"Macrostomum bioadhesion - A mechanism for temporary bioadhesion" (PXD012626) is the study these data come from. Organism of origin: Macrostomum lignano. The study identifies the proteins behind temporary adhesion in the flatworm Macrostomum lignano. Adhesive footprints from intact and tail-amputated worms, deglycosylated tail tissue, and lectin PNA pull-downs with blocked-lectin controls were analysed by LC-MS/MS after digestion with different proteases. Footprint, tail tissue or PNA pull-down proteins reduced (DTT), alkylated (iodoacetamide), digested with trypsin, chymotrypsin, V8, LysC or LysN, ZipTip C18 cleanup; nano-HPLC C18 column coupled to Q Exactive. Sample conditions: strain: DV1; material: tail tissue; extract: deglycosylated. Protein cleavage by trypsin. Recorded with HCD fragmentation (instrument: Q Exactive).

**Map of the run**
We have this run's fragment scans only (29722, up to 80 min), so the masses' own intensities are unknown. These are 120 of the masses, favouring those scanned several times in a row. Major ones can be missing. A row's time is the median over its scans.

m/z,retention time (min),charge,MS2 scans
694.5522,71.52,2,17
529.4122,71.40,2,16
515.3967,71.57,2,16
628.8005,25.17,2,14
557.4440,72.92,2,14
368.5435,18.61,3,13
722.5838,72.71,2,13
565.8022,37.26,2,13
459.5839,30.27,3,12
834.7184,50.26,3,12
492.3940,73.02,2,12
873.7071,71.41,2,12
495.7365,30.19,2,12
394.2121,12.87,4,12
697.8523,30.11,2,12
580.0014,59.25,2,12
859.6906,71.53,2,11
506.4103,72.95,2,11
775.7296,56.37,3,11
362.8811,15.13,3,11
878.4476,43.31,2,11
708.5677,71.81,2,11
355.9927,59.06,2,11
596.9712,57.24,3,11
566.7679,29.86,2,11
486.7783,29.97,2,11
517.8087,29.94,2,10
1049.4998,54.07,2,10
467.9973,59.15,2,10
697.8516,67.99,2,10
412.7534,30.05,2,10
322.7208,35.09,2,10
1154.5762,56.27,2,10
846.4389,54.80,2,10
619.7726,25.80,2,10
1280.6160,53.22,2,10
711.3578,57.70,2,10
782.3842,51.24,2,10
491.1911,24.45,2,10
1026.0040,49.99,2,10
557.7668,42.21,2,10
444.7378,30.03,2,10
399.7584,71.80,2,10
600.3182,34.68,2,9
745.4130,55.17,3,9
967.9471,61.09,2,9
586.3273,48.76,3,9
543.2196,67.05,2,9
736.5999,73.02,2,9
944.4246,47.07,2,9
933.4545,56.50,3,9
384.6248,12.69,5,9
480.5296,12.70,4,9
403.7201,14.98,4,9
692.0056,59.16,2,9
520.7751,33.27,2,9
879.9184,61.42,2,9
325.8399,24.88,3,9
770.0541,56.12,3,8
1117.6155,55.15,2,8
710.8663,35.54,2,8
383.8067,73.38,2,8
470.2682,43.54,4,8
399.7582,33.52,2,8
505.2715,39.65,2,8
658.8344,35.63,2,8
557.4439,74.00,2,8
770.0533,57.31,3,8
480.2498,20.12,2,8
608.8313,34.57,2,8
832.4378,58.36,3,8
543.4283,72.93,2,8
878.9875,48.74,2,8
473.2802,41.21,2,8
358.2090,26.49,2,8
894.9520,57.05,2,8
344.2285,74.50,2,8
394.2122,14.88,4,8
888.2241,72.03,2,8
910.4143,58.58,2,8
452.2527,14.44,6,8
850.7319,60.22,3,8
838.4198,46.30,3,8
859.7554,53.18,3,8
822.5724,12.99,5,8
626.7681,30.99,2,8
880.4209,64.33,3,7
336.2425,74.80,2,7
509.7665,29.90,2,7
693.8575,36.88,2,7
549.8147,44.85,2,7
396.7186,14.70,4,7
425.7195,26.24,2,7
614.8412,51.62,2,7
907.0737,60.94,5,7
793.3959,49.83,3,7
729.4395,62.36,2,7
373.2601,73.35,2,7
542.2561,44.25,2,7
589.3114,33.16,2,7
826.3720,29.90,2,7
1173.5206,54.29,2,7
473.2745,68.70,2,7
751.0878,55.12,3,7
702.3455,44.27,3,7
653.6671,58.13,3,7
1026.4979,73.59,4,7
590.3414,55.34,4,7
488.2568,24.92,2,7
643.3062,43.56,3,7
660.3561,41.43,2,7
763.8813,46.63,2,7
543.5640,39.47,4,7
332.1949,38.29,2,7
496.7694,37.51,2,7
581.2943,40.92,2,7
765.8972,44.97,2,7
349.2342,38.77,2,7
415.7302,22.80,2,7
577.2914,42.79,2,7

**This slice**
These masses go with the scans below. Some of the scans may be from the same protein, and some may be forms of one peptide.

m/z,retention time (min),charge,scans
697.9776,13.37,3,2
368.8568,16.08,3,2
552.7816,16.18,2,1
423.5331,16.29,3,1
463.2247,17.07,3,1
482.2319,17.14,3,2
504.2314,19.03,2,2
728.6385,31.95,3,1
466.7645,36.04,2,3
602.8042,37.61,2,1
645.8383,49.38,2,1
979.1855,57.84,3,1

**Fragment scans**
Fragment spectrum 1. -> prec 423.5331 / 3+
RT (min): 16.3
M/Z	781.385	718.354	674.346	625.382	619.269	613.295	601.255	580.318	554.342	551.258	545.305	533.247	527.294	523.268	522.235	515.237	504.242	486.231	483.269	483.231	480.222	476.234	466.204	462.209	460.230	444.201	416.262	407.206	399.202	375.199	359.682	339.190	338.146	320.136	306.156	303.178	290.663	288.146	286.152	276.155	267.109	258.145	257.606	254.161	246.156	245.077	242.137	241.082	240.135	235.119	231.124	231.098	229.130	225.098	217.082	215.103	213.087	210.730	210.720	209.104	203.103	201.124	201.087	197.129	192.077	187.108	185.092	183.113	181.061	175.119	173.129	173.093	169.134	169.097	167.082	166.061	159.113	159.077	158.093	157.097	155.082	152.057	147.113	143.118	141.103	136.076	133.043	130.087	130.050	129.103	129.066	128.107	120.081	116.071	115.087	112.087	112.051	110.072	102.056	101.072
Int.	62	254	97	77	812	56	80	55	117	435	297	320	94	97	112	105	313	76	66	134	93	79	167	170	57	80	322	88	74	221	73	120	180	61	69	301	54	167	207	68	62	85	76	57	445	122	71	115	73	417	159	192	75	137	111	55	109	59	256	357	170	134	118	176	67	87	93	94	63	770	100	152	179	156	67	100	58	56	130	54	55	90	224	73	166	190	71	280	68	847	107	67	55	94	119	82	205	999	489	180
Best candidate: HPASSAVDEEAR
Confidence: very high, 99%
Runners-up: none in contention
Explained peaks:
102.056  Imm-E
110.072  Imm-H
112.087  Imm-R-NH3
158.093  y1-NH3
175.119  y1
229.130  y2-NH3
235.119  b2
240.135  int. SAV-H2O
246.156  y2
258.145  int. SAV
288.146  b3-H2O
306.156  b3
375.199  y3
462.209  b5-H2O
480.222  b5
486.231  y4-H2O
504.242  y4
533.247  b6-H2O
551.258  b6
601.255  y5-H2O
619.269  y5

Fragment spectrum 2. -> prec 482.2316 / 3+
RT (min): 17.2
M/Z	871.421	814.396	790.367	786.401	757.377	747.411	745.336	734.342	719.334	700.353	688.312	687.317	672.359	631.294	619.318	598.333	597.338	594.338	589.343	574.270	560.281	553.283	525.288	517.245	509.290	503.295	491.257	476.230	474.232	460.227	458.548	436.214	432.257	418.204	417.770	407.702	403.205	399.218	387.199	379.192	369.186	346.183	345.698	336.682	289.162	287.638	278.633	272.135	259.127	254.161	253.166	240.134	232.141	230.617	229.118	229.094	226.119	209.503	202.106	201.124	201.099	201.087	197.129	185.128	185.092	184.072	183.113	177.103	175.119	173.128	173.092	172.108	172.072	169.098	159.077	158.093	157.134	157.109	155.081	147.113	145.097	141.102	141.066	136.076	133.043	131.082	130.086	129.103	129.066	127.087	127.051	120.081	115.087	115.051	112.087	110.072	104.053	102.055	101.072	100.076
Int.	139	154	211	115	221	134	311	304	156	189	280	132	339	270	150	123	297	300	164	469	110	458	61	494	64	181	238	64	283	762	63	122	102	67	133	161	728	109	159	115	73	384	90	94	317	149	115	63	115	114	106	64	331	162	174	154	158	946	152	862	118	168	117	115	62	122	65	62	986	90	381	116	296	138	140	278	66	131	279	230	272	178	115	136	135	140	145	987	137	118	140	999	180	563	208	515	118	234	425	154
Best candidate: RPGQGGFGGGGGGGGGGR
Confidence: very high, 99%
Runners-up: none in contention
Explained peaks:
101.072  Imm-Q
112.087  Imm-R-NH3
120.081  Imm-F
157.109  y1-H2O
158.093  y1-NH3
172.072  int. GGG
175.119  y1
202.106  y5 2+
229.094  int. GGGG
230.617  y6 2+
232.141  y2
254.161  b2
259.127  y7 2+
272.135  y3-NH3
287.638  y8 2+
289.162  y3
346.183  y4
379.192  b8 2+
403.205  y5
407.702  b9 2+
436.214  b10 2+
460.227  y6
476.230  prec-H2O 3+
517.245  y7
525.288  a6
553.283  b6
574.270  y8
631.294  y9
672.359  a7
688.312  y10
700.353  b7
745.336  y11
757.377  b8
786.401  a9
814.396  b9
871.421  b10

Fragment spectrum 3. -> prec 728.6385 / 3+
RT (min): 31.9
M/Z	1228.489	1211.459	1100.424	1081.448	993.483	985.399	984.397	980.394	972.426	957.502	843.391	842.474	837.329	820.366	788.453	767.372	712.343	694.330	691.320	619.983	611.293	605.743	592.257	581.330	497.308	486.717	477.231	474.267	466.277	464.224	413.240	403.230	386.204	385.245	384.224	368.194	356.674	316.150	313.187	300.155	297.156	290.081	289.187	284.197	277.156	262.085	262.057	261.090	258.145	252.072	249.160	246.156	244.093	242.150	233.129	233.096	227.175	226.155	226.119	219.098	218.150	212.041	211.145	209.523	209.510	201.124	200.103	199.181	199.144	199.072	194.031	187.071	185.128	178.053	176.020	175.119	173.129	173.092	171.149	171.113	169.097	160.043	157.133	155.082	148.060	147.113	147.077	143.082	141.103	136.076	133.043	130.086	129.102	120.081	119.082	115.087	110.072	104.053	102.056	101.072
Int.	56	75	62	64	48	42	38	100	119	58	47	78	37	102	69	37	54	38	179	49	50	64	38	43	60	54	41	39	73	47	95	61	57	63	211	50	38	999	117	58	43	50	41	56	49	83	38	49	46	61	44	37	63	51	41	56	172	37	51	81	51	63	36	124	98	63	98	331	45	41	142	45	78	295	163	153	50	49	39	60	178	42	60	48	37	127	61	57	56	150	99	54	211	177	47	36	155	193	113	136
Best candidate: PTHQFTMEMTC(+57.02)EGC(+57.02)ANAAK
Confidence: very high, 99%
Runners-up: none in contention
Explained peaks:
101.072  Imm-Q
102.056  Imm-E
104.053  Imm-M
110.072  Imm-H
120.081  Imm-F
129.102  y1-H2O
130.086  y1-NH3
133.043  Imm-C(cam)
147.113  y1
171.113  a2
201.124  y2-NH3
218.150  y2
289.187  y3
356.674  b6 2+
386.204  y4-NH3
403.230  y4
464.224  b4
474.267  y5
486.717  b8 2+
611.293  b5
691.320  y7
694.330  b6-H2O
712.343  b6
820.366  y8
843.391  b7
972.426  b8
980.394  y9
984.397  y17-H2O 2+
1081.448  y10

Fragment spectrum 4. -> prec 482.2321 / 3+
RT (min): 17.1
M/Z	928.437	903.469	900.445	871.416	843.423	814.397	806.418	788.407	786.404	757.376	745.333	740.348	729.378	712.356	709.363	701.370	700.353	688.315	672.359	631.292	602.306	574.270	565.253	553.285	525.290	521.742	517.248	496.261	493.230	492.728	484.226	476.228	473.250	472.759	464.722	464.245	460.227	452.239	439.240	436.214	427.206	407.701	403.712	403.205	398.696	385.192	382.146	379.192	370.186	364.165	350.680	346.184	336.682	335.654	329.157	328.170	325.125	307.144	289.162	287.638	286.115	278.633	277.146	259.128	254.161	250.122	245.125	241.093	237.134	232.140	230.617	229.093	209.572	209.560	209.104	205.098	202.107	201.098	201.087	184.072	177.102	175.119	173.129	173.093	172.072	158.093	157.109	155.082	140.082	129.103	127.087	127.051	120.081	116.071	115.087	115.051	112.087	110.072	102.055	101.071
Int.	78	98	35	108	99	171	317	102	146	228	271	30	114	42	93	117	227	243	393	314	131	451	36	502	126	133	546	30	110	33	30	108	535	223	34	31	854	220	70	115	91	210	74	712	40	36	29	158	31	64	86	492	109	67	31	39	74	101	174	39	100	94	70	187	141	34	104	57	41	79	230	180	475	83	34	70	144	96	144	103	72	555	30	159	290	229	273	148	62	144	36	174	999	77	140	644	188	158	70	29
The same precursor as scan 2 and at about the same time. Recurring here: scan 2's y6 2+, y7, y7 2+, y8, y8 2+, y9, y10 and y11.
Best candidate: RPGQGGFGGGGGGGGGGR
Confidence: very high, 99%
Runners-up: none in contention
Explained peaks:
101.071  Imm-Q
112.087  Imm-R-NH3
115.051  int. GG
120.081  Imm-F
127.087  int. PG-CO
155.082  int. PG
157.109  y1-H2O
158.093  y1-NH3
172.072  int. GGG
175.119  y1
177.102  int. GF-CO
202.107  y5 2+
205.098  int. GF
229.093  int. GGGG
230.617  y6 2+
232.140  y2
237.134  b2-NH3
254.161  b2
259.128  y7 2+
277.146  b6 2+
287.638  y8 2+
289.162  y3
329.157  y4-NH3
346.184  y4
350.680  b7 2+
370.186  b8-H2O 2+
379.192  b8 2+
398.696  b9-H2O 2+
403.205  y5
407.701  b9 2+
427.206  b10-H2O 2+
436.214  b10 2+
439.240  b4
460.227  y6
464.722  b11 2+
476.228  prec-H2O 3+
484.226  b12-H2O 2+
493.230  b12 2+
496.261  b5
517.248  y7
521.742  b13 2+
525.290  a6
553.285  b6
574.270  y8
631.292  y9
672.359  a7
688.315  y10
700.353  b7
729.378  a8
740.348  b8-NH3
745.333  y11
757.376  b8
786.404  a9
814.397  b9
843.423  a10
871.416  b10
900.445  a11
928.437  b11
Probably mixed in: RPYANVSR (2+, m/z 481.76): b5 602.306, b6 701.370, y6 709.363, b7 788.407, y7 806.418

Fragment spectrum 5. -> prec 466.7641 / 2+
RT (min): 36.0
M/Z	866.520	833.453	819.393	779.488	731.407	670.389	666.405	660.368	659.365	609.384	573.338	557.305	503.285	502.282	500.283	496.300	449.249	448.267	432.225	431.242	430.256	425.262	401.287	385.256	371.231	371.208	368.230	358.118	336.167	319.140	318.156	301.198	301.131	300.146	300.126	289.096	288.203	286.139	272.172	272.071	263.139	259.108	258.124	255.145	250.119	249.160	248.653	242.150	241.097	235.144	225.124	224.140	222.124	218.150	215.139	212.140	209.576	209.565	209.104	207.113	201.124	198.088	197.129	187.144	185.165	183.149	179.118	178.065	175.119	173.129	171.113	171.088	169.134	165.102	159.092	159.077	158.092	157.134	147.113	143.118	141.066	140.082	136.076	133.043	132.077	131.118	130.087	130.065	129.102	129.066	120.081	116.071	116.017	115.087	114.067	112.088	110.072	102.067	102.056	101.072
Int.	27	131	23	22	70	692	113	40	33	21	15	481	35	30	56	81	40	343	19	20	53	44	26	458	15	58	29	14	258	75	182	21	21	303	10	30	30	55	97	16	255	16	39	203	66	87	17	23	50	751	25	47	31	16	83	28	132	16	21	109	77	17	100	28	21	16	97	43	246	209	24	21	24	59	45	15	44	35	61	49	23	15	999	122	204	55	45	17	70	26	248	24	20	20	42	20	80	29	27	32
Best candidate: VYIGDLPR
Confidence: very high, 99%
Runners-up: none in contention
Explained peaks:
112.088  Imm-R-NH3
136.076  Imm-Y
143.118  int. IG-CO
158.092  y1-NH3
171.113  int. IG
175.119  y1
235.144  a2
255.145  y2-NH3
263.139  b2
272.172  y2
286.139  int. IGD
368.230  y3-NH3
385.256  y3
500.283  y4
557.305  y5
670.389  y6
833.453  y7

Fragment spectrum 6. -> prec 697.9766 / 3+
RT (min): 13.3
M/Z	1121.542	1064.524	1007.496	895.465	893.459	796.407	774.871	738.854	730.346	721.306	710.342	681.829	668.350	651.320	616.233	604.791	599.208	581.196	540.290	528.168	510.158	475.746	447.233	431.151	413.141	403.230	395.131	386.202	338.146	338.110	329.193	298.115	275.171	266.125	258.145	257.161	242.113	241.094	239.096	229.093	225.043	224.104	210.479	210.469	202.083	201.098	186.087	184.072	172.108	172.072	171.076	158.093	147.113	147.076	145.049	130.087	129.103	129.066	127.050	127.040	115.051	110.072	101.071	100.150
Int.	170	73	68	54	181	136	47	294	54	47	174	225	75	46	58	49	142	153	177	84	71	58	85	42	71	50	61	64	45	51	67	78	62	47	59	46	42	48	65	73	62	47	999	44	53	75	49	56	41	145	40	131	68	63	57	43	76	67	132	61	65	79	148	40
Best candidate: GGGGSDNAGGPGSGGGGPGAQHQQK
Confidence: very high, 99%
Runners-up: none in contention
Explained peaks:
101.071  Imm-Q
110.072  Imm-H
115.051  b2
129.066  int. AG
129.103  y1-H2O
130.087  y1-NH3
147.113  y1
158.093  int. NA-CO
172.072  b3
184.072  int. GGS-H2O
186.087  int. NA
201.098  a4
202.083  int. GGS
224.104  int. PGS-H2O
229.093  b4
242.113  int. PGS
257.161  y2-H2O
258.145  y2-NH3
266.125  int. QH
275.171  y2
298.115  b5-H2O
386.202  y3-NH3
403.230  y3
413.141  b6-H2O
431.151  b6
447.233  y8 2+
475.746  y9 2+
528.168  b7-NH3
540.290  y4
599.208  b8-NH3
604.791  y13 2+
616.233  b8
651.320  y5-NH3
668.350  y5
681.829  y15 2+
710.342  y16 2+
738.854  y17 2+
796.407  y7
893.459  y8
1007.496  y10
1064.524  y11
1121.542  y12

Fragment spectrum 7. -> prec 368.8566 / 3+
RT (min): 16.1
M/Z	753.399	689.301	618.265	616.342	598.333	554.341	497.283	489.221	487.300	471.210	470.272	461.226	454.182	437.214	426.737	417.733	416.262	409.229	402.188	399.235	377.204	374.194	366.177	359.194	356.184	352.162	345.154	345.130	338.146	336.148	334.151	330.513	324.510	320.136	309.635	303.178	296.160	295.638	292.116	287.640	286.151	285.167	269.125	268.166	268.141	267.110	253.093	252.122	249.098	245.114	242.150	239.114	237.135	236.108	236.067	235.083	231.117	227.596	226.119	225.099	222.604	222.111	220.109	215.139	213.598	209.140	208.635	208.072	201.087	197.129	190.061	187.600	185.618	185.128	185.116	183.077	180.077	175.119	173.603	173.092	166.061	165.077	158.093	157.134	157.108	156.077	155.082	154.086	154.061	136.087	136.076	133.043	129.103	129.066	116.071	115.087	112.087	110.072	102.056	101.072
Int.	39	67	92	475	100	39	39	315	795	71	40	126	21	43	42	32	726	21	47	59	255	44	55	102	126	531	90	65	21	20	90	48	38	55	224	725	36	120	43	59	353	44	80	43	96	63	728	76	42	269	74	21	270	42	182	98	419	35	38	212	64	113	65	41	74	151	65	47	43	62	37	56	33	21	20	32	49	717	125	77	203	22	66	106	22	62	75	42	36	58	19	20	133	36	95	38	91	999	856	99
Best candidate: DHVHEAIQR
Confidence: very high, 99%
Runners-up: none in contention
Explained peaks:
101.072  Imm-Q
102.056  Imm-E
110.072  Imm-H
112.087  Imm-R-NH3
157.108  y1-H2O
157.134  int. AI-CO
158.093  y1-NH3
173.092  int. EA-CO
175.119  y1
183.077  int. EA-H2O
185.128  int. AI
201.087  int. EA
208.635  y3 2+
209.140  int. HV-CO
225.099  a2
235.083  b2-H2O
236.108  b4-H2O 2+
237.135  int. HV
239.114  int. HE-CO
242.150  int. IQ
245.114  b4 2+
249.098  int. HE-H2O
253.093  b2
267.110  int. HE
285.167  y2-H2O
286.151  y2-NH3
303.178  y2
309.635  b5 2+
320.136  int. HEA-H2O
330.513  y8 3+
334.151  b3-H2O
336.148  b6-H2O 2+
338.146  int. HEA
345.154  b6 2+
352.162  b3
366.177  int. VHE
374.194  int. HVH
377.204  y6 2+
399.235  y3-NH3
416.262  y3
417.733  y7-H2O 2+
426.737  y7 2+
437.214  int. VHEA
461.226  a4
470.272  y4-NH3
471.210  b4-H2O
487.300  y4
489.221  b4
598.333  y5-H2O
616.342  y5
618.265  b5
689.301  b6
753.399  y6

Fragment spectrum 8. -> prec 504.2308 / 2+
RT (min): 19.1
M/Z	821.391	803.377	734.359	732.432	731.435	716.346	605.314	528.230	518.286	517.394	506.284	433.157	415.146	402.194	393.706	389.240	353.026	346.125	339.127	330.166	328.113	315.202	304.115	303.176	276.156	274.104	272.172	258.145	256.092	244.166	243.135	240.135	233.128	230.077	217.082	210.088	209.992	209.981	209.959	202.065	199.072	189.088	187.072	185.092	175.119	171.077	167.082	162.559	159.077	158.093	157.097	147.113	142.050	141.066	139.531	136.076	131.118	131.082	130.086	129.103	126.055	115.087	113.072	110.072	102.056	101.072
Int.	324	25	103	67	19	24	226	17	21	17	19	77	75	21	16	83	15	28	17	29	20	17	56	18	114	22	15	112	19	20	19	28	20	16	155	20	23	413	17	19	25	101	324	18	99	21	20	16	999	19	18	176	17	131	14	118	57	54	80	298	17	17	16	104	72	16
Best candidate: DASESEIEK
Confidence: very high, 99%
Runners-up: none in contention
Explained peaks:
102.056  Imm-E
129.103  y1-H2O
130.086  y1-NH3
147.113  y1
159.077  a2
187.072  b2
189.088  int. SE-CO
199.072  int. SE-H2O
217.082  int. SE
243.135  int. EI
256.092  b3-H2O
258.145  y2-H2O
274.104  b3
276.156  y2
304.115  int. SES
328.113  int. ESE-H2O
330.166  int. SEI
346.125  int. ESE
389.240  y3
402.194  y7-H2O 2+
433.157  int. SESE
518.286  y4
605.314  y5
716.346  y6-H2O
734.359  y6
803.377  y7-H2O
821.391  y7

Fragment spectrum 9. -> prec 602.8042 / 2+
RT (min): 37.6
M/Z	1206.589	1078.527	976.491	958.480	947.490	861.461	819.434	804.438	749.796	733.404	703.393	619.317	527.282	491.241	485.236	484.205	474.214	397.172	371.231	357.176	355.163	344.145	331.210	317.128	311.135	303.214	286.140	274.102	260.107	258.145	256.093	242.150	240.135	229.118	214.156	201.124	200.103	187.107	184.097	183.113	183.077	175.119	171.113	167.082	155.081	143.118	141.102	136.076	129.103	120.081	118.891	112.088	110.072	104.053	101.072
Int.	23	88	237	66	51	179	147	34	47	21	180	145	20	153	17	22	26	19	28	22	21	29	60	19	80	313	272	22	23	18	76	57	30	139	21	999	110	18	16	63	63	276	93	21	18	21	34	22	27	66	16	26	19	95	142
Best candidate: DLDGTVIC(+57.02)GVR
Confidence: very high, 99%
Runners-up: none in contention
Explained peaks:
112.088  Imm-R-NH3
175.119  y1
201.124  a2
229.118  b2
240.135  int. GTV-H2O
256.093  int. DGT-H2O
258.145  int. GTV
274.102  int. DGT
317.128  int. C(+57.02)GV
331.210  y3
344.145  b3
371.231  int. GTVI
474.214  y4-NH3
484.205  b5-H2O
491.241  y4
703.393  y6
804.438  y7
861.461  y8
958.480  y9-H2O
976.491  y9
Probably mixed in: LGDLQAQMQSLSNDKR (3+, m/z 601.97): b2 171.113, b3 286.140, y2 303.214, b5 527.282, y5 619.317, y7 819.434, y8 947.490, y9 1078.527, y10 1206.589

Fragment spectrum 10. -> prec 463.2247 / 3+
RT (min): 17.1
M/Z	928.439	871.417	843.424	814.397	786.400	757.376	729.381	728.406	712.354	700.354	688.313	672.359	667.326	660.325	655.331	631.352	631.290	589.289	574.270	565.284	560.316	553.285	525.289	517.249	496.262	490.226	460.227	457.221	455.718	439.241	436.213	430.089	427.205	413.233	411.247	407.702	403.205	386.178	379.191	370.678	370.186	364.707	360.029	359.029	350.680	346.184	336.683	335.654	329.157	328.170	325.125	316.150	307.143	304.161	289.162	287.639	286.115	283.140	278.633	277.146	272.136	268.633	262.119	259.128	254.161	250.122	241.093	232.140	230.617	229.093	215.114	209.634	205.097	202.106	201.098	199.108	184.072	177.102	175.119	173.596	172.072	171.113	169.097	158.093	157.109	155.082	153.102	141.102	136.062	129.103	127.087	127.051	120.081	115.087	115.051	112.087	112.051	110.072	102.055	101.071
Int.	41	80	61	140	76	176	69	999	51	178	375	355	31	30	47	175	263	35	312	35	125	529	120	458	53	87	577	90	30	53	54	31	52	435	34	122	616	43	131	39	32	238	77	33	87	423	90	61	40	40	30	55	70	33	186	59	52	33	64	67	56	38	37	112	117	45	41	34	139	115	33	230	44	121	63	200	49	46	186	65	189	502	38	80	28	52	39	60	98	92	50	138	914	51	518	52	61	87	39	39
Best candidate: RPGQGGFGGGGGGGGGR
Confidence: very high, 99%
Runners-up: none in contention
Explained peaks:
101.071  Imm-Q
112.087  Imm-R-NH3
115.051  int. GG
120.081  Imm-F
127.087  int. PG-CO
155.082  int. PG
157.109  y1-H2O
158.093  y1-NH3
172.072  int. GGG
173.596  y4 2+
175.119  y1
177.102  int. GF-CO
202.106  y5 2+
205.097  int. GF
215.114  y2-NH3
229.093  int. GGGG
230.617  y6 2+
232.140  y2
254.161  b2
259.128  y7 2+
262.119  int. GGF
268.633  b6-NH3 2+
272.136  y3-NH3
277.146  b6 2+
283.140  int. PGQ
287.639  y8 2+
289.162  y3
316.150  y9 2+
329.157  y4-NH3
346.184  y4
350.680  b7 2+
370.186  b8-H2O 2+
370.678  b8-NH3 2+
379.191  b8 2+
386.178  y5-NH3
403.205  y5
407.702  b9 2+
411.247  a4
427.205  b10-H2O 2+
436.213  b10 2+
439.241  b4
455.718  b11-H2O 2+
457.221  prec-H2O 3+
460.227  y6
496.262  b5
517.249  y7
525.289  a6
553.285  b6
574.270  y8
631.290  y9
672.359  a7
688.313  y10
700.354  b7
729.381  a8
757.376  b8
786.400  a9
814.397  b9
843.424  a10
871.417  b10
928.439  b11

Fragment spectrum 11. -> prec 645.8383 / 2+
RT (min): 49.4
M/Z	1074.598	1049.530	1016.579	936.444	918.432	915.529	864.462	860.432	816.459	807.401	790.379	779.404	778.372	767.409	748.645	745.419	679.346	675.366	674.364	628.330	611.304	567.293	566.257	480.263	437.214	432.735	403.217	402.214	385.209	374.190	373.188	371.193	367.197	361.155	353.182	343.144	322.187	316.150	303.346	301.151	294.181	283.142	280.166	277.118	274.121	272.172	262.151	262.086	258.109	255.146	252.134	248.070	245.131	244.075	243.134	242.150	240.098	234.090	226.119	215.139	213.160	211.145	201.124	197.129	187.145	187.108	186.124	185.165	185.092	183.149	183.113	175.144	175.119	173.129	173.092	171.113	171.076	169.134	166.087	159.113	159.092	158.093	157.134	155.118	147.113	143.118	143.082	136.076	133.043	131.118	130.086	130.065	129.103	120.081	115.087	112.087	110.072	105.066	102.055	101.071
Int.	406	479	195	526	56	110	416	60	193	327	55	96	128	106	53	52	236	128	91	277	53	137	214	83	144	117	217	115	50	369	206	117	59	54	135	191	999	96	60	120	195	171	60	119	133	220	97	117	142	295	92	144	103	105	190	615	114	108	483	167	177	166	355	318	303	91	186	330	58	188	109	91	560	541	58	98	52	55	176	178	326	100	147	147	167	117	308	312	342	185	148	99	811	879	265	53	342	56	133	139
Best candidate: AAVLEQLEDFR
Confidence: very high, 99%
Runners-up: none in contention
Explained peaks:
101.071  Imm-Q
102.055  Imm-E
112.087  Imm-R-NH3
115.087  a2
120.081  Imm-F
143.082  b2
158.093  y1-NH3
175.119  y1
242.150  b3
322.187  y2
353.182  int. LEQ-H2O
371.193  int. LEQ
437.214  y3
566.257  y4
679.346  y5
790.379  y6-NH3
807.401  y6
918.432  y7-H2O
936.444  y7
1049.530  y8

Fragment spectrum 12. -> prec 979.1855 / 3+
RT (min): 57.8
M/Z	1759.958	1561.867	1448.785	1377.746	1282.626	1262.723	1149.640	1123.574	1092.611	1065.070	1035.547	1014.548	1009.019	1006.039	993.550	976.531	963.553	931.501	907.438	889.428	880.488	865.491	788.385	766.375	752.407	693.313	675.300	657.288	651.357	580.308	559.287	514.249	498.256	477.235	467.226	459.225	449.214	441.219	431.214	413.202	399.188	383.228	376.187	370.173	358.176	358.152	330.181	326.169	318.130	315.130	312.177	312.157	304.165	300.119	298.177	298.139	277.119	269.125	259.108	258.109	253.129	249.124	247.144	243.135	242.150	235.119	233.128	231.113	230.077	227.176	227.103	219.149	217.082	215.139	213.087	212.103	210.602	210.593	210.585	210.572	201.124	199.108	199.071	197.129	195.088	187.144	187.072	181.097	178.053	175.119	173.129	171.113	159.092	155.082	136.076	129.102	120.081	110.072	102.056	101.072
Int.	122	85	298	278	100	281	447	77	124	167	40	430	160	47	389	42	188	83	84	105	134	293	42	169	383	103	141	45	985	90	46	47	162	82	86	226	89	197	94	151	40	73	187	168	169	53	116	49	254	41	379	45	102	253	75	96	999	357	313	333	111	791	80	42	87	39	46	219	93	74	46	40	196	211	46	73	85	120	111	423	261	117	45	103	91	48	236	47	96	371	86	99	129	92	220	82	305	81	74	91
Best candidate: not identified

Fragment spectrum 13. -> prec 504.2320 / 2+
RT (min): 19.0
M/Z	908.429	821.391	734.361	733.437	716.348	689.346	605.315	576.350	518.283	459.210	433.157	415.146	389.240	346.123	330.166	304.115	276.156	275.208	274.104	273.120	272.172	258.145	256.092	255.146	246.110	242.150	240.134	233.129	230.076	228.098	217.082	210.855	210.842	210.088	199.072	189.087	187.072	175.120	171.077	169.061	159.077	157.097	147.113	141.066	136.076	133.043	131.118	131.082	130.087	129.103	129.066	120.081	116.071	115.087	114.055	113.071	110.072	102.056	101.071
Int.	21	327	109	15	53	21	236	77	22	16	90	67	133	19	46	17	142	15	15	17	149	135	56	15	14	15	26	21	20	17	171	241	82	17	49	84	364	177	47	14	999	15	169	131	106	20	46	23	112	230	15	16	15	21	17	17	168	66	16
The same precursor as scan 8 and at about the same time. Recurring here: scan 8's b3, y1, y2, y3, y4, y5, y6 and y7.
Best candidate: DASESEIEK
Confidence: very high, 99%
Runners-up: none in contention
Explained peaks:
102.056  Imm-E
129.103  y1-H2O
130.087  y1-NH3
147.113  y1
159.077  a2
169.061  b2-H2O
187.072  b2
189.087  int. SE-CO
199.072  int. SE-H2O
217.082  int. SE
246.110  a3
256.092  b3-H2O
258.145  y2-H2O
274.104  b3
276.156  y2
304.115  int. SES
330.166  int. SEI
346.123  int. ESE
389.240  y3
433.157  int. SESE
459.210  int. ESEI
518.283  y4
605.315  y5
716.348  y6-H2O
734.361  y6
821.391  y7

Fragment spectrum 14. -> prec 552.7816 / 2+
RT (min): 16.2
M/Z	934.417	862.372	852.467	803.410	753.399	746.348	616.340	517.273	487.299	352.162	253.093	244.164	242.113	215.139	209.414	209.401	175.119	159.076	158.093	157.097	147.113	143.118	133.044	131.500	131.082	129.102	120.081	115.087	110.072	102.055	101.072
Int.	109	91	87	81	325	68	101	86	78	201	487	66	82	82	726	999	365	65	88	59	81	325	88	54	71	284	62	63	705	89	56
Same neutral mass as scan 7, in a different charge state and at about the same time. The peaks in common include that scan's b2, b3, y1, y4, y5 and y6.
Best candidate: DHVHEAIQR
Confidence: very high, 99%
Runners-up: none in contention
Explained peaks:
101.072  Imm-Q
102.055  Imm-E
110.072  Imm-H
158.093  y1-NH3
175.119  y1
253.093  b2
352.162  b3
487.299  y4
616.340  y5
753.399  y6
852.467  y7

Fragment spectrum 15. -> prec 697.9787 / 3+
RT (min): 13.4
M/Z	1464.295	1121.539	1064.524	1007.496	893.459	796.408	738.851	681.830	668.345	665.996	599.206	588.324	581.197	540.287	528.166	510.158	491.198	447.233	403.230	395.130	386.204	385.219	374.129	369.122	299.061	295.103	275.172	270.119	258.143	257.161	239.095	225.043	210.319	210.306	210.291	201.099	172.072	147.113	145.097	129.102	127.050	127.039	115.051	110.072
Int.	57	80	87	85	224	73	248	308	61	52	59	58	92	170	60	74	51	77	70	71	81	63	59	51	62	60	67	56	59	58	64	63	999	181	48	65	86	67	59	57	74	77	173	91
The same precursor as scan 6 and at about the same time. Shared peaks include scan 6's y7, y8, y8 2+, y10, y11, y12, y15 2+ and y17 2+.
Best candidate: GGGGSDNAGGPGSGGGGPGAQHQQK
Confidence: very high, 99%
Runners-up: none in contention
Explained peaks:
110.072  Imm-H
115.051  b2
129.102  y1-H2O
147.113  y1
172.072  b3
257.161  y2-H2O
258.143  y2-NH3
275.172  y2
374.129  int. GSDN
385.219  y3-H2O
386.204  y3-NH3
403.230  y3
447.233  y8 2+
528.166  b7-NH3
540.287  y4
599.206  b8-NH3
668.345  y5
681.830  y15 2+
738.851  y17 2+
796.408  y7
893.459  y8
1007.496  y10
1064.524  y11
1121.539  y12

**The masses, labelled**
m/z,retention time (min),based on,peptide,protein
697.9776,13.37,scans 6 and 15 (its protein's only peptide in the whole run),GGGGSDNAGGPGSGGGGPGAQHQQK,Branchpoint-bridging protein (A0A267FAJ4) (rests on one peptide)
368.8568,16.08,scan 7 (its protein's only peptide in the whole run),DHVHEAIQR,Cytochrome b-c1 complex subunit 7 (A0A267G9A2) (rests on one peptide)
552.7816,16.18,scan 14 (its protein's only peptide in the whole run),DHVHEAIQR,Cytochrome b-c1 complex subunit 7 (A0A267G9A2) (rests on one peptide)
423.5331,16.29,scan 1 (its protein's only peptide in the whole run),HPASSAVDEEAR,ADP-ribosylhydrolase ARH3 (A0A267FT40) (rests on one peptide)
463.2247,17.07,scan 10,RPGQGGFGGGGGGGGGR,CCHC-type domain-containing protein (A0A1I8I8J5)
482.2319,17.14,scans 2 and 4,RPGQGGFGGGGGGGGGGR,a variant or close relative of CCHC-type domain-containing protein (A0A1I8I8J5)
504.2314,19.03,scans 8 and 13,DASESEIEK,CCHC-type domain-containing protein (A0A1I8I8J5)
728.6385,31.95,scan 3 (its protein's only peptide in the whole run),PTHQFTMEMTC(+57.02)EGC(+57.02)ANAAK,Copper transport protein ATOX1 (A0A267GDC8) (rests on one peptide)
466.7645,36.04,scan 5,VYIGDLPR,CCHC-type domain-containing protein (A0A1I8I8J5)
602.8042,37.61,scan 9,DLDGTVIC(+57.02)GVR,CCHC-type domain-containing protein (A0A1I8I8J5)
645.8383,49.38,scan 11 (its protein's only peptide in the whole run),AAVLEQLEDFR,Eukaryotic translation initiation factor 3 subunit E (A0A1I8IDE6) (rests on one peptide)
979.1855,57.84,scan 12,unknown,-

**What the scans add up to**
- Scans 2, 4, 5, 8, 9, 10 and 13: 5 peptides of CCHC-type domain-containing protein (A0A1I8I8J5) or of its close relatives.